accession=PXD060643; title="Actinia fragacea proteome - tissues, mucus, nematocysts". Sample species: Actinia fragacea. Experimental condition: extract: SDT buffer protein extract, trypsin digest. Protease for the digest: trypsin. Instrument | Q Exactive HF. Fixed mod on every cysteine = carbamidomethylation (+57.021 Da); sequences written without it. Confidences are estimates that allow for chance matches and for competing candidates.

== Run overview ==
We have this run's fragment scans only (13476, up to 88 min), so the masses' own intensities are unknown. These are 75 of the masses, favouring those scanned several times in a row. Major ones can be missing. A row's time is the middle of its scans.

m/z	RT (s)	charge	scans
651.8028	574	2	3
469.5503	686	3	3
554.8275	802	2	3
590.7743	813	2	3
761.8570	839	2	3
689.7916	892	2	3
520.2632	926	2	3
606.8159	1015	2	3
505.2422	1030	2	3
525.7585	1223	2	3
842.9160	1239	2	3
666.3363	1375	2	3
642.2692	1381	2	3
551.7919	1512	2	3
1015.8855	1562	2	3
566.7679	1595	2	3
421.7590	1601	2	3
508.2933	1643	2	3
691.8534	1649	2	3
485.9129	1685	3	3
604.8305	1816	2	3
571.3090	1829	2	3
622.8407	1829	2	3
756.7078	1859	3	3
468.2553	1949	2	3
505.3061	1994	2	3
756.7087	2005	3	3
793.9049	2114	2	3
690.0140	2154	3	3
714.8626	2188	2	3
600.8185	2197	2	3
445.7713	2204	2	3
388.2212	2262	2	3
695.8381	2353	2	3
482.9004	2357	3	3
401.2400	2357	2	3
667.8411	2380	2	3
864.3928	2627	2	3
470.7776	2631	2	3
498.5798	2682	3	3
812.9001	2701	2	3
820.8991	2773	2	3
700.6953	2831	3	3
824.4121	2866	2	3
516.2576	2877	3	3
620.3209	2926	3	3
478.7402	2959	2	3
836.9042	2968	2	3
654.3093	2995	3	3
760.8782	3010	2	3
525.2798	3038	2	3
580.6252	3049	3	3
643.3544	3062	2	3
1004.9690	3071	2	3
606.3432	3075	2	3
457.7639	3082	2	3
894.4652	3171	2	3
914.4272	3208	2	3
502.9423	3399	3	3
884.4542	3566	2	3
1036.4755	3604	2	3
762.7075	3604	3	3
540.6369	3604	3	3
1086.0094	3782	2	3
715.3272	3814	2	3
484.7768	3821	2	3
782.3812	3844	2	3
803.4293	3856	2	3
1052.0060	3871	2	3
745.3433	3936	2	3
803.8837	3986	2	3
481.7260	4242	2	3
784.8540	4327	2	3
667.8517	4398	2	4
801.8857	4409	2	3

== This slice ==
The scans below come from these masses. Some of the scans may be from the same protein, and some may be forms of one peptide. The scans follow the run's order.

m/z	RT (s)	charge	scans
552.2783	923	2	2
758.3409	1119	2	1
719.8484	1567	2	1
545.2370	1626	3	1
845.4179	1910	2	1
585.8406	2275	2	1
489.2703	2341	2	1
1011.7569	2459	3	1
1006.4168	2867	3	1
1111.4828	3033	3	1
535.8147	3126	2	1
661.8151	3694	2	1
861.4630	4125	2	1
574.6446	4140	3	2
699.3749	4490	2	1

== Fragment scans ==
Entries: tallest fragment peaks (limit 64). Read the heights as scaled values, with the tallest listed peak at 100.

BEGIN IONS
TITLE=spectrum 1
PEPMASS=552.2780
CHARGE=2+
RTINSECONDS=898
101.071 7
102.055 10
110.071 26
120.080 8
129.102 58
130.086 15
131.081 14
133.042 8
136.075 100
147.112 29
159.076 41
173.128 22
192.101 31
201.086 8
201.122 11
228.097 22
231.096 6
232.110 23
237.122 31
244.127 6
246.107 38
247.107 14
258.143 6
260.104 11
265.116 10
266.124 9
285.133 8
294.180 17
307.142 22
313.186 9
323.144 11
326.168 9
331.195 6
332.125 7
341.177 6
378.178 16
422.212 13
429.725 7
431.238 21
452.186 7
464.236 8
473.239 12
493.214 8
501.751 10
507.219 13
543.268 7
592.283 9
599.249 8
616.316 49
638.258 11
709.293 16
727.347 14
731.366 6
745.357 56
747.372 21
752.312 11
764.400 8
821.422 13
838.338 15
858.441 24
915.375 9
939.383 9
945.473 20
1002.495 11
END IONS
Suggested sequence: TGSLEGQHFK, high, 99%
Peak assignments: 101.07: imm Q; 102.06: imm E; 110.07: imm H; 120.08: imm F; 129.10: y1-H2O; 130.09: y1-NH3; 131.08: a2; 147.11: y1; 159.08: b2; 173.13: internal SL-CO; 201.12: internal SL; 228.10: b3-H2O; 246.11: b3; 258.14: internal GSL; 266.12: internal QH; 285.13: internal HF; 294.18: y2; 323.14: internal GQH; 341.18: b4-H2O; 429.73: y7²⁺; 431.24: y3; 452.19: internal EGQH; 464.24: y8-H2O²⁺; 473.24: y8²⁺; 501.75: y9²⁺; 543.27: precursor-H2O²⁺; 616.32: y5; 727.35: y6-H2O; 745.36: y6; 858.44: y7; 945.47: y8; 1002.50: y9

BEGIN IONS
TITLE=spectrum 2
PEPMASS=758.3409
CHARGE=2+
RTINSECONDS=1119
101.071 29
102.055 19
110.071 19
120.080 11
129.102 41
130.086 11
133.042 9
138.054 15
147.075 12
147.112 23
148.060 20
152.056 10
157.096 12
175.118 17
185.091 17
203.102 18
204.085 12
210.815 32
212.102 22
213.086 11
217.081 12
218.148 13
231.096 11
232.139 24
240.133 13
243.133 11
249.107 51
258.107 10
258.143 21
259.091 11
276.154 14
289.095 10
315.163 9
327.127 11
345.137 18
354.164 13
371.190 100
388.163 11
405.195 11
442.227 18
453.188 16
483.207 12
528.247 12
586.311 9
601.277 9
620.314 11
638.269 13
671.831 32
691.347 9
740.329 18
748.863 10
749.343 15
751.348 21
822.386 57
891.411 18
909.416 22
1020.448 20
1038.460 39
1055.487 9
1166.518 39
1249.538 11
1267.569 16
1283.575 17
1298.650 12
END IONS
Suggested sequence: MPSHGQLASEQTTE, high, 99%
Peak assignments: 101.07: imm Q; 102.06: imm E; 110.07: imm H; 148.06: y1; 231.10: y2-H2O; 249.11: y2; 327.13: internal SEQ-H2O; 345.14: internal SEQ; 453.19: b4; 620.31: internal PSHGQL; 638.27: b6; 751.35: b7; 822.39: b8; 891.41: b9-H2O; 909.42: b9; 1020.45: b10-H2O; 1038.46: b10; 1166.52: b11; 1249.54: b12-H2O; 1267.57: b12

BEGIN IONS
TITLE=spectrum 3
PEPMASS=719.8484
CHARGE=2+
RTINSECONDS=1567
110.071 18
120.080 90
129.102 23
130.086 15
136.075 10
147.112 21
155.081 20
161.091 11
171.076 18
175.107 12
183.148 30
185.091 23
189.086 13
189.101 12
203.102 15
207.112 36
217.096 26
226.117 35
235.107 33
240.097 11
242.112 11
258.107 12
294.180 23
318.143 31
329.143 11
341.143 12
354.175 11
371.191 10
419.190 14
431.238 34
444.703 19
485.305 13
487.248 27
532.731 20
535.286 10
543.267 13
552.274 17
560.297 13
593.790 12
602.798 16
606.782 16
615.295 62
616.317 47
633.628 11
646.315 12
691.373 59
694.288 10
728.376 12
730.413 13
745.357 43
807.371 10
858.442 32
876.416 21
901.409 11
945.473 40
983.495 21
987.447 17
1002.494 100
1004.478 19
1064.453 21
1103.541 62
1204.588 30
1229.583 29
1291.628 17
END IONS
Against scan 1, the neutral mass is about 335.14 Da heavier. Recurring here: that scan's y1, y2, y3, y5, y6, y7, y8 and y9.
Suggested sequence: FSTTGSLEGQHFK, high, 99%
Peak assignments: 110.07: imm H; 120.08: imm F; 129.10: y1-H2O; 130.09: y1-NH3; 147.11: y1; 161.09: internal ST-CO; 171.08: internal ST-H2O; 175.11: internal TT-CO; 185.09: internal TT-H2O; 189.09: internal ST; 203.10: internal TT; 207.11: a2; 217.10: b2-H2O; 235.11: b2; 294.18: y2; 318.14: b3-H2O; 419.19: b4-H2O; 431.24: y3; 543.27: y10-H2O²⁺; 552.27: y10²⁺; 593.79: y11-H2O²⁺; 602.80: y11²⁺; 616.32: y5; 646.32: y12²⁺; 745.36: y6; 858.44: y7; 945.47: y8; 1002.49: y9; 1103.54: y10; 1204.59: y11; 1291.63: y12

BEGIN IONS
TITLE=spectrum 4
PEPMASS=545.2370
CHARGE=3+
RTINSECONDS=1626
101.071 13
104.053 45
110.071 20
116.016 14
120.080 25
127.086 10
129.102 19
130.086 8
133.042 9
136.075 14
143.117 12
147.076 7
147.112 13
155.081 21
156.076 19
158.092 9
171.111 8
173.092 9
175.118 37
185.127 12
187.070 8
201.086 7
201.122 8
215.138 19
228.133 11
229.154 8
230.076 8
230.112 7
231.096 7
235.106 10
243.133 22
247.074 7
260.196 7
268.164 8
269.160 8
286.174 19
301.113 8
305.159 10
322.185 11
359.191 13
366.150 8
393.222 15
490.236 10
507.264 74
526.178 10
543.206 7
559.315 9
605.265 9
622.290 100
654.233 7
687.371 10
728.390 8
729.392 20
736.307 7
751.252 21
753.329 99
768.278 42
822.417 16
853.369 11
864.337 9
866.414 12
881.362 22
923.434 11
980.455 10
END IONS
Suggested sequence: GNHGCQGGLMDNAFR, high, 99%
Peak assignments: 101.07: imm Q; 104.05: imm M; 110.07: imm H; 120.08: imm F; 133.04: imm C(cam); 143.12: internal GL-CO; 158.09: y1-NH3; 171.11: internal GL; 175.12: y1; 228.13: internal GGL; 230.08: internal DN; 247.07: internal MD; 301.11: internal DNA; 305.16: y2-NH3; 322.19: y2; 366.15: b4; 393.22: y3; 490.24: y4-NH3; 507.26: y4; 526.18: b5; 605.27: y5-NH3; 622.29: y5; 654.23: b6; 736.31: y6-NH3; 751.25: b8-NH3; 753.33: y6; 768.28: b8; 853.37: a9; 864.34: b9-NH3; 866.41: y7; 881.36: b9; 923.43: y8; 980.46: y9

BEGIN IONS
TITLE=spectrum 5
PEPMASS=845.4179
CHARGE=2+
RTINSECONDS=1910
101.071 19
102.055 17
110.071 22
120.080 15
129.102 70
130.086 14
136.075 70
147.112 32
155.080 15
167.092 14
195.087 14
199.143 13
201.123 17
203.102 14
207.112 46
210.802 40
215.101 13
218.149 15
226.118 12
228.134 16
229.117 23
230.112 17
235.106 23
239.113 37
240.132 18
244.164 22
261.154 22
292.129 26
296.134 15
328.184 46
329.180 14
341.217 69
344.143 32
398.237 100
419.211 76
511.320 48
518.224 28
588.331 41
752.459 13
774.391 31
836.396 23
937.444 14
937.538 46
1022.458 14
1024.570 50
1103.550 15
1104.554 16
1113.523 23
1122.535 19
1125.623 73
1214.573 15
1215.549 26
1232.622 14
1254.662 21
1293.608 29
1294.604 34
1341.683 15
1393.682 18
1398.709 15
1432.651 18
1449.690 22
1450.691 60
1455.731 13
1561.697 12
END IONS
Suggested sequence: YAGGSETSGQQILGPPK, fairly high, 90%
Peak assignments: 101.07: imm Q; 102.06: imm E; 129.10: y1-H2O; 130.09: y1-NH3; 136.08: imm Y; 147.11: y1; 207.11: a2; 235.11: b2; 244.16: y2; 292.13: b3; 341.22: y3; 398.24: y4; 511.32: y5; 752.46: y7; 937.54: y9; 1024.57: y10; 1125.62: y11; 1254.66: y12; 1341.68: y13; 1398.71: y14; 1455.73: y15

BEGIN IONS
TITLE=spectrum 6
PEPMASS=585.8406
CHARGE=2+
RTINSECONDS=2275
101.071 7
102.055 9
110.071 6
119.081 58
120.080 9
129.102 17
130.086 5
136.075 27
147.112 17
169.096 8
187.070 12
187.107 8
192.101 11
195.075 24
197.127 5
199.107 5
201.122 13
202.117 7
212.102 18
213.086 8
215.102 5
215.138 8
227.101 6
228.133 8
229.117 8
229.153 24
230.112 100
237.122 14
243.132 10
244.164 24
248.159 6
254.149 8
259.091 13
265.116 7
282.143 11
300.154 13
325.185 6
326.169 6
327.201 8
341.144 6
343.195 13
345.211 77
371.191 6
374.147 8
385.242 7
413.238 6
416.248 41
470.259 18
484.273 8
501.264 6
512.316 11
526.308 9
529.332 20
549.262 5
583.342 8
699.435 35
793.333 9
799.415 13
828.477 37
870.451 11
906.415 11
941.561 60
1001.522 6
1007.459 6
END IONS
Suggested sequence: TQLEGIIAPTK, high, 99%
Peak assignments: 101.07: imm Q; 102.06: imm E; 129.10: y1-H2O; 130.09: y1-NH3; 147.11: y1; 169.10: internal AP; 187.07: internal EG; 199.11: internal PT; 202.12: a2; 212.10: b2-H2O; 213.09: b2-NH3; 215.14: internal LE-CO; 230.11: b2; 243.13: internal LE; 248.16: y2; 282.14: internal LEG-H2O; 300.15: internal LEG; 325.19: b3-H2O; 326.17: b3-NH3; 327.20: y3-H2O; 343.20: b3; 345.21: y3; 371.19: internal QLE; 413.24: internal LEGI; 416.25: y4; 526.31: y10-H2O²⁺; 529.33: y5; 699.44: y7; 828.48: y8; 941.56: y9

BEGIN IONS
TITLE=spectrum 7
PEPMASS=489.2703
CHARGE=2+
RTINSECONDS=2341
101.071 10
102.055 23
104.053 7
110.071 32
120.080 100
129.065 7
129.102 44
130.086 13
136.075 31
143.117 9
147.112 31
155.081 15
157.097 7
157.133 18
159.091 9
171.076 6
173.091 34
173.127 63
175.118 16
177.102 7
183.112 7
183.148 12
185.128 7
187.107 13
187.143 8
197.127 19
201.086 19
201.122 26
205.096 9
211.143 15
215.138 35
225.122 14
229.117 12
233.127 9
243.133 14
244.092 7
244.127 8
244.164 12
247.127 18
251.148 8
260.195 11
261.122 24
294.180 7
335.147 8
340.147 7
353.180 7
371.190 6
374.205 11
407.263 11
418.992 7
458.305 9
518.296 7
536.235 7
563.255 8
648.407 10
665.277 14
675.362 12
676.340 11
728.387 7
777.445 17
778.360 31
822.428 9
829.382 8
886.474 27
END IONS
Suggested sequence: AEEIQFLK, fairly high, 85%
Peak assignments: 101.07: imm Q; 102.06: imm E; 120.08: imm F; 129.10: y1-H2O; 130.09: y1-NH3; 147.11: y1; 173.09: a2; 201.09: b2; 260.20: y2; 353.18: internal EIQ-H2O; 371.19: internal EIQ; 407.26: y3; 518.30: y4-NH3; 648.41: y5; 777.45: y6

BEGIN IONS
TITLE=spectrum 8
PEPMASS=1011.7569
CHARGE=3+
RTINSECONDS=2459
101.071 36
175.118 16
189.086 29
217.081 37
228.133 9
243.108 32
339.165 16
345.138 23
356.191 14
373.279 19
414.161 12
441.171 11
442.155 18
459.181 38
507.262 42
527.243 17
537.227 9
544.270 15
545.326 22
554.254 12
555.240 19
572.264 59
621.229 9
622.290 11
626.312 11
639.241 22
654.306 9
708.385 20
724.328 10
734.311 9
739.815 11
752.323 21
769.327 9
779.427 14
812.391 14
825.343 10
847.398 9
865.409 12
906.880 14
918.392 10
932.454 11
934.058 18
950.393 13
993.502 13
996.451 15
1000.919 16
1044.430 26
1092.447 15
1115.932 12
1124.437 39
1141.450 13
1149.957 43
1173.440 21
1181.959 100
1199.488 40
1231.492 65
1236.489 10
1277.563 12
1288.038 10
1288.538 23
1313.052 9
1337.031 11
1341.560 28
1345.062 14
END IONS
Relative to scan 4, the neutral mass is about 1399.56 Da heavier. Recurring here: scan 4's y1, y4 and y5.
Suggested sequence: SEQNLVDCSTSYGNHGCQGGLM[+15.9949]DNAFR, high, 99%
Peak assignments: 101.07: imm Q; 175.12: y1; 189.09: a2; 217.08: b2; 228.13: internal NL; 243.11: internal QN; 345.14: b3; 356.19: internal QNL; 441.17: b4-H2O; 442.16: b4-NH3; 459.18: b4; 507.26: y4; 544.27: a5; 554.25: b5-H2O; 555.24: b5-NH3; 572.26: b5; 622.29: y5; 654.31: b6-NH3; 739.82: y13²⁺; 769.33: y6; 825.34: y15²⁺; 906.88: y16²⁺; 918.39: y17-CH4SO²⁺; 932.45: y9-CH4SO; 950.39: y17²⁺; 996.45: y9; 1000.92: y18²⁺; 1044.43: y19²⁺; 1092.45: y20-CH4SO²⁺; 1115.93: y20-NH3²⁺; 1124.44: y20²⁺; 1149.96: y21-CH4SO²⁺; 1173.44: y21-NH3²⁺; 1181.96: y21²⁺; 1199.49: y22-CH4SO²⁺; 1231.49: y22²⁺; 1277.56: y12-CH4SO; 1288.04: y23²⁺; 1288.54: y23²⁺ isotope; 1313.05: y24-CH4SO²⁺; 1341.56: y12; 1345.06: y24²⁺

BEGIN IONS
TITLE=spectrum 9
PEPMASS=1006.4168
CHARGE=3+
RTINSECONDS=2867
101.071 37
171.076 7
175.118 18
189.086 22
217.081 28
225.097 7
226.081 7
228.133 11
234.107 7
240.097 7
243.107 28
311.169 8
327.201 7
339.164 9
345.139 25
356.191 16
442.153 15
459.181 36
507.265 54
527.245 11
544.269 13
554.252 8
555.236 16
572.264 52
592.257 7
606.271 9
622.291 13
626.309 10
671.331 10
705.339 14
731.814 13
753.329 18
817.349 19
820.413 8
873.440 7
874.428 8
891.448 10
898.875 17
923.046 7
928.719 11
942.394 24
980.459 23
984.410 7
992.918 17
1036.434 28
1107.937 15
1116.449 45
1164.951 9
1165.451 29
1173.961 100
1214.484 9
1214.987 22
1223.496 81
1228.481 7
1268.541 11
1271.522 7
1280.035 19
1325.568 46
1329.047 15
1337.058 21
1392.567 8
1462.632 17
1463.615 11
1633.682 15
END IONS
Compared with scan 8, the neutral mass is about 16.02 Da lighter. Recurring here: scan 8's b2, b3, b4, b5, y1, y4 and y5. Shifted by that mass, divided by the ion's charge: that scan's y12 to 1325.57, y13²⁺ to 731.81, y15²⁺ to 817.35, y16²⁺ to 898.88, y17²⁺ to 942.39.
Suggested sequence: SEQNLVDCSTSYGNHGCQGGLMDNAFR, fairly high, 90%
Peak assignments: 101.07: imm Q; 175.12: y1; 189.09: a2; 217.08: b2; 228.13: internal NL; 243.11: internal QN; 327.20: internal NLV; 345.14: b3; 356.19: internal QNL; 442.15: b4-NH3; 459.18: b4; 507.27: y4; 544.27: a5; 554.25: b5-H2O; 555.24: b5-NH3; 572.26: b5; 622.29: y5; 671.33: b6; 731.81: y13²⁺; 753.33: y6; 817.35: y15²⁺; 898.88: y16²⁺; 942.39: y17²⁺; 980.46: y9; 984.41: y18-NH3²⁺; 992.92: y18²⁺; 1036.43: y19²⁺; 1107.94: y20-NH3²⁺; 1116.45: y20²⁺; 1164.95: y21-H2O²⁺; 1165.45: y21-NH3²⁺; 1173.96: y21²⁺; 1214.48: y22-H2O²⁺; 1214.99: y22-NH3²⁺; 1223.50: y22²⁺; 1268.54: y11; 1271.52: y23-NH3²⁺; 1280.04: y23²⁺; 1325.57: y12; 1337.06: y24²⁺; 1392.57: y25-NH3²⁺; 1462.63: y13; 1633.68: y15

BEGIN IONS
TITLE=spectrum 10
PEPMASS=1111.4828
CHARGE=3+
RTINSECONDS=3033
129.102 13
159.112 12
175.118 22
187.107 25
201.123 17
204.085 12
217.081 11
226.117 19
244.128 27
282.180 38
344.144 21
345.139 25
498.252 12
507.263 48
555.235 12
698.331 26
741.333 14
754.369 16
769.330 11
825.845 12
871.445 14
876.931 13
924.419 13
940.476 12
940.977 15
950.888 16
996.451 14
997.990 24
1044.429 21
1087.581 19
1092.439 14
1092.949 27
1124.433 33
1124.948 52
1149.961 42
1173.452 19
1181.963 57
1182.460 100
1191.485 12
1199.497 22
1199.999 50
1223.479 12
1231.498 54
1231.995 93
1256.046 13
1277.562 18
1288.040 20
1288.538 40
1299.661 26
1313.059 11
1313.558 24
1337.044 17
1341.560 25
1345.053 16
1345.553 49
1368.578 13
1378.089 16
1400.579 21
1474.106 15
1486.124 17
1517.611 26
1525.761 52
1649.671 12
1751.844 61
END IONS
Compared with scan 8, the neutral mass is about 299.18 Da heavier. The peaks in common include scan 8's y9, y12, y19²⁺, y20²⁺, y21²⁺, y22²⁺, y23²⁺ and y24²⁺. Shifted by that mass: that scan's b5 to 871.45 (b8 here).
Suggested sequence: VSLSEQNLVDCSTSYGNHGCQGGLM[+15.9949]DNAFR, fairly high, 90%
Peak assignments: 159.11: a2; 175.12: y1; 187.11: b2; 282.18: b3-H2O; 345.14: internal SEQ; 498.25: b5-H2O; 507.26: y4; 741.33: b7-NH3; 769.33: y6; 871.45: b8; 996.45: y9; 1044.43: y19²⁺; 1092.44: y20-CH4SO²⁺; 1092.95: y20-CH4SO²⁺ isotope; 1124.43: y20²⁺; 1149.96: y21-CH4SO²⁺; 1173.45: y21-NH3²⁺; 1181.96: y21²⁺; 1182.46: y21²⁺ isotope; 1199.50: y22-CH4SO²⁺; 1200.00: y22-CH4SO²⁺ isotope; 1231.50: y22²⁺; 1232.00: y22²⁺ isotope; 1277.56: y12-CH4SO; 1288.04: y23²⁺; 1288.54: y23²⁺ isotope; 1313.06: y24-CH4SO²⁺; 1313.56: y24-CH4SO²⁺ isotope; 1341.56: y12; 1345.05: y24²⁺; 1400.58: y25-NH3²⁺; 1649.67: y15

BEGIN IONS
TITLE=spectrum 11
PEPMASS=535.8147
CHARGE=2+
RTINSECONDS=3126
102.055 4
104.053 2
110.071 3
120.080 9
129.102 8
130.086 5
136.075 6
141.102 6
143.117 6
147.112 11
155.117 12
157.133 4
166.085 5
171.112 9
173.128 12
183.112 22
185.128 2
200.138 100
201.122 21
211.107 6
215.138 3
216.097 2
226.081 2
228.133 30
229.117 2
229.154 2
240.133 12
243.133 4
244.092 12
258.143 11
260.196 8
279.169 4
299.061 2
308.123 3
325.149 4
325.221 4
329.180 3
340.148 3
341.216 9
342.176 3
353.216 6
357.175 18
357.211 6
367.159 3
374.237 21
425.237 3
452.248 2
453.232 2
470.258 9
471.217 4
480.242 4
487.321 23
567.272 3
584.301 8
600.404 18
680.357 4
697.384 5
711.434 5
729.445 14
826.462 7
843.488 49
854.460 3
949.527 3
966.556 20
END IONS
Suggested sequence: NLNELLNIK, high, 99%
Peak assignments: 102.06: imm E; 129.10: y1-H2O; 130.09: y1-NH3; 147.11: y1; 200.14: a2; 211.11: b2-NH3; 215.14: internal EL-CO; 216.10: internal NE-CO; 226.08: internal NE-H2O; 228.13: b2; 243.13: internal EL; 244.09: internal NE; 260.20: y2; 325.15: b3-NH3; 341.22: internal LLN; 342.18: b3; 357.18: internal LNE; 357.21: y3-NH3; 374.24: y3; 470.26: internal LNEL; 471.22: b4; 487.32: y4; 567.27: b5-NH3; 584.30: b5; 600.40: y5; 680.36: b6-NH3; 697.38: b6; 711.43: y6-H2O; 729.45: y6; 826.46: y7-NH3; 843.49: y7

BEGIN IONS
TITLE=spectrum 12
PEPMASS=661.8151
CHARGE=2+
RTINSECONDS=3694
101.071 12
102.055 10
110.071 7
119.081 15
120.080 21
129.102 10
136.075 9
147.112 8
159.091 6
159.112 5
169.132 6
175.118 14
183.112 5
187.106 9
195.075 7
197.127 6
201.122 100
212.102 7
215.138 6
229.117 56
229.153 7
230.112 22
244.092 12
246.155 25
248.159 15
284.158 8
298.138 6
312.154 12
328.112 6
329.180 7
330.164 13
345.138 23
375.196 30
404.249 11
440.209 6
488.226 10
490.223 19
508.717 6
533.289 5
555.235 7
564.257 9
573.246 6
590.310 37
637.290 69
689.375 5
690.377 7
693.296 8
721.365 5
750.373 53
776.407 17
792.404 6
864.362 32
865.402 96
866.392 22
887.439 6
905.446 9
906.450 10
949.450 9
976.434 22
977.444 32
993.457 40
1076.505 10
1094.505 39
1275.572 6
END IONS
Suggested sequence: DLTQDIFDEAR, high, 99%
Peak assignments: 101.07: imm Q; 102.06: imm E; 120.08: imm F; 175.12: y1; 197.13: internal LT-H2O; 201.12: a2; 212.10: internal TQ-H2O; 215.14: internal LT; 229.12: b2; 230.11: internal TQ; 244.09: internal QD; 246.16: y2; 312.15: b3-H2O; 330.16: b3; 345.14: internal TQD; 375.20: y3; 440.21: b4-H2O; 488.23: y8-H2O²⁺; 490.22: y4; 555.24: b5-H2O; 573.25: b5; 637.29: y5; 750.37: y6; 865.40: y7; 976.43: y8-NH3; 993.46: y8; 1094.51: y9

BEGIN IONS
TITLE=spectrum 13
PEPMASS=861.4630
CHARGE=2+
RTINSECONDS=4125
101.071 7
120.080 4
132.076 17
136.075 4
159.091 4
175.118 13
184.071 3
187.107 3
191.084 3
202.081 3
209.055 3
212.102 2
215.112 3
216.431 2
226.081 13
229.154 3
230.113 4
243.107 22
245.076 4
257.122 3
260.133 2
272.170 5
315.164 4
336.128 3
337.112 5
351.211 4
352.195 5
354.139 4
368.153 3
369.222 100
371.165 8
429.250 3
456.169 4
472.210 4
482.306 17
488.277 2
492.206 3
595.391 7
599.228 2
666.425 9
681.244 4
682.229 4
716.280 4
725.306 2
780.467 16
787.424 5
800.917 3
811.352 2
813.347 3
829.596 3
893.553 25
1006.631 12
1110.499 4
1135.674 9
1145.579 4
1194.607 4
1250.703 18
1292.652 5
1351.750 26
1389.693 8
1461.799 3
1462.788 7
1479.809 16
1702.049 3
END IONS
Suggested sequence: NQQTDEILNAILPPR, high, 99%
Peak assignments: 101.07: imm Q; 175.12: y1; 212.10: internal QT-H2O; 215.11: a2; 226.08: b2-NH3; 230.11: internal QT; 243.11: b2; 245.08: internal DE; 257.12: internal QQ; 272.17: y2; 351.21: y3-H2O; 352.20: y3-NH3; 354.14: b3-NH3; 369.22: y3; 371.17: b3; 472.21: b4; 482.31: y4; 595.39: y5; 666.43: y6; 716.28: b6; 780.47: y7; 811.35: b7-H2O; 893.55: y8; 1006.63: y9; 1110.50: b10-NH3; 1135.67: y10; 1250.70: y11; 1351.75: y12; 1461.80: y13-H2O; 1462.79: y13-NH3; 1479.81: y13

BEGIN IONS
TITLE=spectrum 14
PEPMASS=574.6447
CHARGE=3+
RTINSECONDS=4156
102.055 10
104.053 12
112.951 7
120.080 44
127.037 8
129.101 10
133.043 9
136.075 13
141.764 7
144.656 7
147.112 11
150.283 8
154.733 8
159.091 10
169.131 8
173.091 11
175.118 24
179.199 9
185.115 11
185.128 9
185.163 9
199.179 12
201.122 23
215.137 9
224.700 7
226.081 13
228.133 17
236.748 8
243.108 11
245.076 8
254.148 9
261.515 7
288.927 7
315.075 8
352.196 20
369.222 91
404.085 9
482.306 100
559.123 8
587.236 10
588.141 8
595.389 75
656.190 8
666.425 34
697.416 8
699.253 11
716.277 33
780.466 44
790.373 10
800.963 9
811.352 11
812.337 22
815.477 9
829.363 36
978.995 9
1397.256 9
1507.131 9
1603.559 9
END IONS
Same neutral mass as scan 13, in a different charge state. Shared peaks include that scan's b2, b6, y1, y3, y4, y5, y6 and y7.
Suggested sequence: NQQTDEILNAILPPR, high, 99%
Peak assignments: 102.06: imm E; 175.12: y1; 185.12: y3²⁺; 185.13: internal AI; 226.08: b2-NH3; 228.13: internal LN; 243.11: b2; 245.08: internal DE; 352.20: y3-NH3; 369.22: y3; 482.31: y4; 587.24: b5; 595.39: y5; 666.43: y6; 699.25: b6-NH3; 716.28: b6; 780.47: y7; 811.35: b7-H2O; 812.34: b7-NH3; 829.36: b7

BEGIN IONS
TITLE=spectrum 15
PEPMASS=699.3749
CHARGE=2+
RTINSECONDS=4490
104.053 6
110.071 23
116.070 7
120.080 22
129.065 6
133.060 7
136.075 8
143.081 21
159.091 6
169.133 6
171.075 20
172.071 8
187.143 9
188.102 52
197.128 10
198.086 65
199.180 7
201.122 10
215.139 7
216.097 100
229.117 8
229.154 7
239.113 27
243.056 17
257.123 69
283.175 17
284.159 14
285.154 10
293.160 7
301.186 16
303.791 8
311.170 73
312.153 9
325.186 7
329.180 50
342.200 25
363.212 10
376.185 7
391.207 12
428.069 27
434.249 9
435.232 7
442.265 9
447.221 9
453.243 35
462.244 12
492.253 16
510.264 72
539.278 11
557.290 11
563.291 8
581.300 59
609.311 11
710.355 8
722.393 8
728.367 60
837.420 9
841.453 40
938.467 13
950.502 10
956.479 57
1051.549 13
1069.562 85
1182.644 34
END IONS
Suggested sequence: NTILDLFAGPVHT, high, 99%
Peak assignments: 110.07: imm H; 120.08: imm F; 129.07: internal AG; 169.13: internal PV-CO; 187.14: internal TI-CO; 188.10: a2; 197.13: internal PV; 198.09: b2-H2O; 201.12: internal LD-CO; 215.14: internal TI; 216.10: b2; 229.12: internal LD; 239.11: y2-H2O; 257.12: y2; 301.19: a3; 311.17: b3-H2O; 312.15: b3-NH3; 325.19: internal AGPV; 329.18: b3; 342.20: internal ILD; 376.19: internal DLF; 391.21: internal GPVH; 435.23: y4-H2O; 442.27: b4; 447.22: internal DLFA; 453.24: y4; 492.25: y5-H2O; 510.26: y5; 539.28: b5-H2O; 557.29: b5; 563.29: y6-H2O; 581.30: y6; 710.36: y7-H2O; 728.37: y7; 841.45: y8; 938.47: y9-H2O; 956.48: y9; 1051.55: y10-H2O; 1069.56: y10; 1182.64: y11

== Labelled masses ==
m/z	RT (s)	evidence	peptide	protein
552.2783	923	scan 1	TGSLEGQHFK	Cathepsin L1-like (A0A6P8I1K0)
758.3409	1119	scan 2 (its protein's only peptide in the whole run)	MPSHGQLASEQTTE	Nuclear transcription factor Y subunit (A0A6P8JGJ8) (rests on one peptide)
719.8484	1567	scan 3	FSTTGSLEGQHFK	Cathepsin L1-like (A0A6P8I1K0)
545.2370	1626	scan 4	GNHGCQGGLMDNAFR	Cathepsin L1-like (A0A6P8I1K0)
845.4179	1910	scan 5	YAGGSETSGQQILGPPK	NSFL1 cofactor p47-like (A0A6P8JB93)
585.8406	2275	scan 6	TQLEGIIAPTK	Uncharacterized protein LOC116290098 (A0A6P8HD00)
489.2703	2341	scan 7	AEEIQFLK	Uncharacterized protein LOC116290098 (A0A6P8HD00)
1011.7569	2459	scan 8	SEQNLVDCSTSYGNHGCQGGLM[+15.9949]DNAFR	Cathepsin L1-like (A0A6P8I1K0)
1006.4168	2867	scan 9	SEQNLVDCSTSYGNHGCQGGLMDNAFR	Cathepsin L1-like (A0A6P8I1K0)
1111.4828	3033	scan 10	VSLSEQNLVDCSTSYGNHGCQGGLM[+15.9949]DNAFR	Cathepsin L1-like (A0A6P8I1K0)
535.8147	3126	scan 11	NLNELLNIK	ZP domain-containing protein-like (A0A6P8H8V9)
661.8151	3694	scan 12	DLTQDIFDEAR	NSFL1 cofactor p47-like (A0A6P8JB93)
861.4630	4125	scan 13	NQQTDEILNAILPPR	Uncharacterized protein LOC116290098 (A0A6P8HD00)
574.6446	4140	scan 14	NQQTDEILNAILPPR	Uncharacterized protein LOC116290098 (A0A6P8HD00)
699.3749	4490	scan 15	NTILDLFAGPVHT	Uricase (A0A6P8I6M1)

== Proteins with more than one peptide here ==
- Scans 1, 3, 4, 8, 9 and 10: 5 peptides of Cathepsin L1-like (LOC116295151, A0A6P8I1K0, Actinia tenebrosa). These scans cover residues 135-147 and 153-182 of its 324 residues.
- Scans 5 and 12: 2 peptides of NSFL1 cofactor p47-like (LOC116308623, A0A6P8JB93, Actinia tenebrosa). These scans cover residues 100-116 and 125-135 of its 382 residues.
- Scans 6, 7, 13 and 14: 3 peptides of Uncharacterized protein LOC116290098 (LOC116290098, A0A6P8HD00, Actinia tenebrosa). These scans cover residues 645-659, 816-823 and 831-841 of its 842 residues.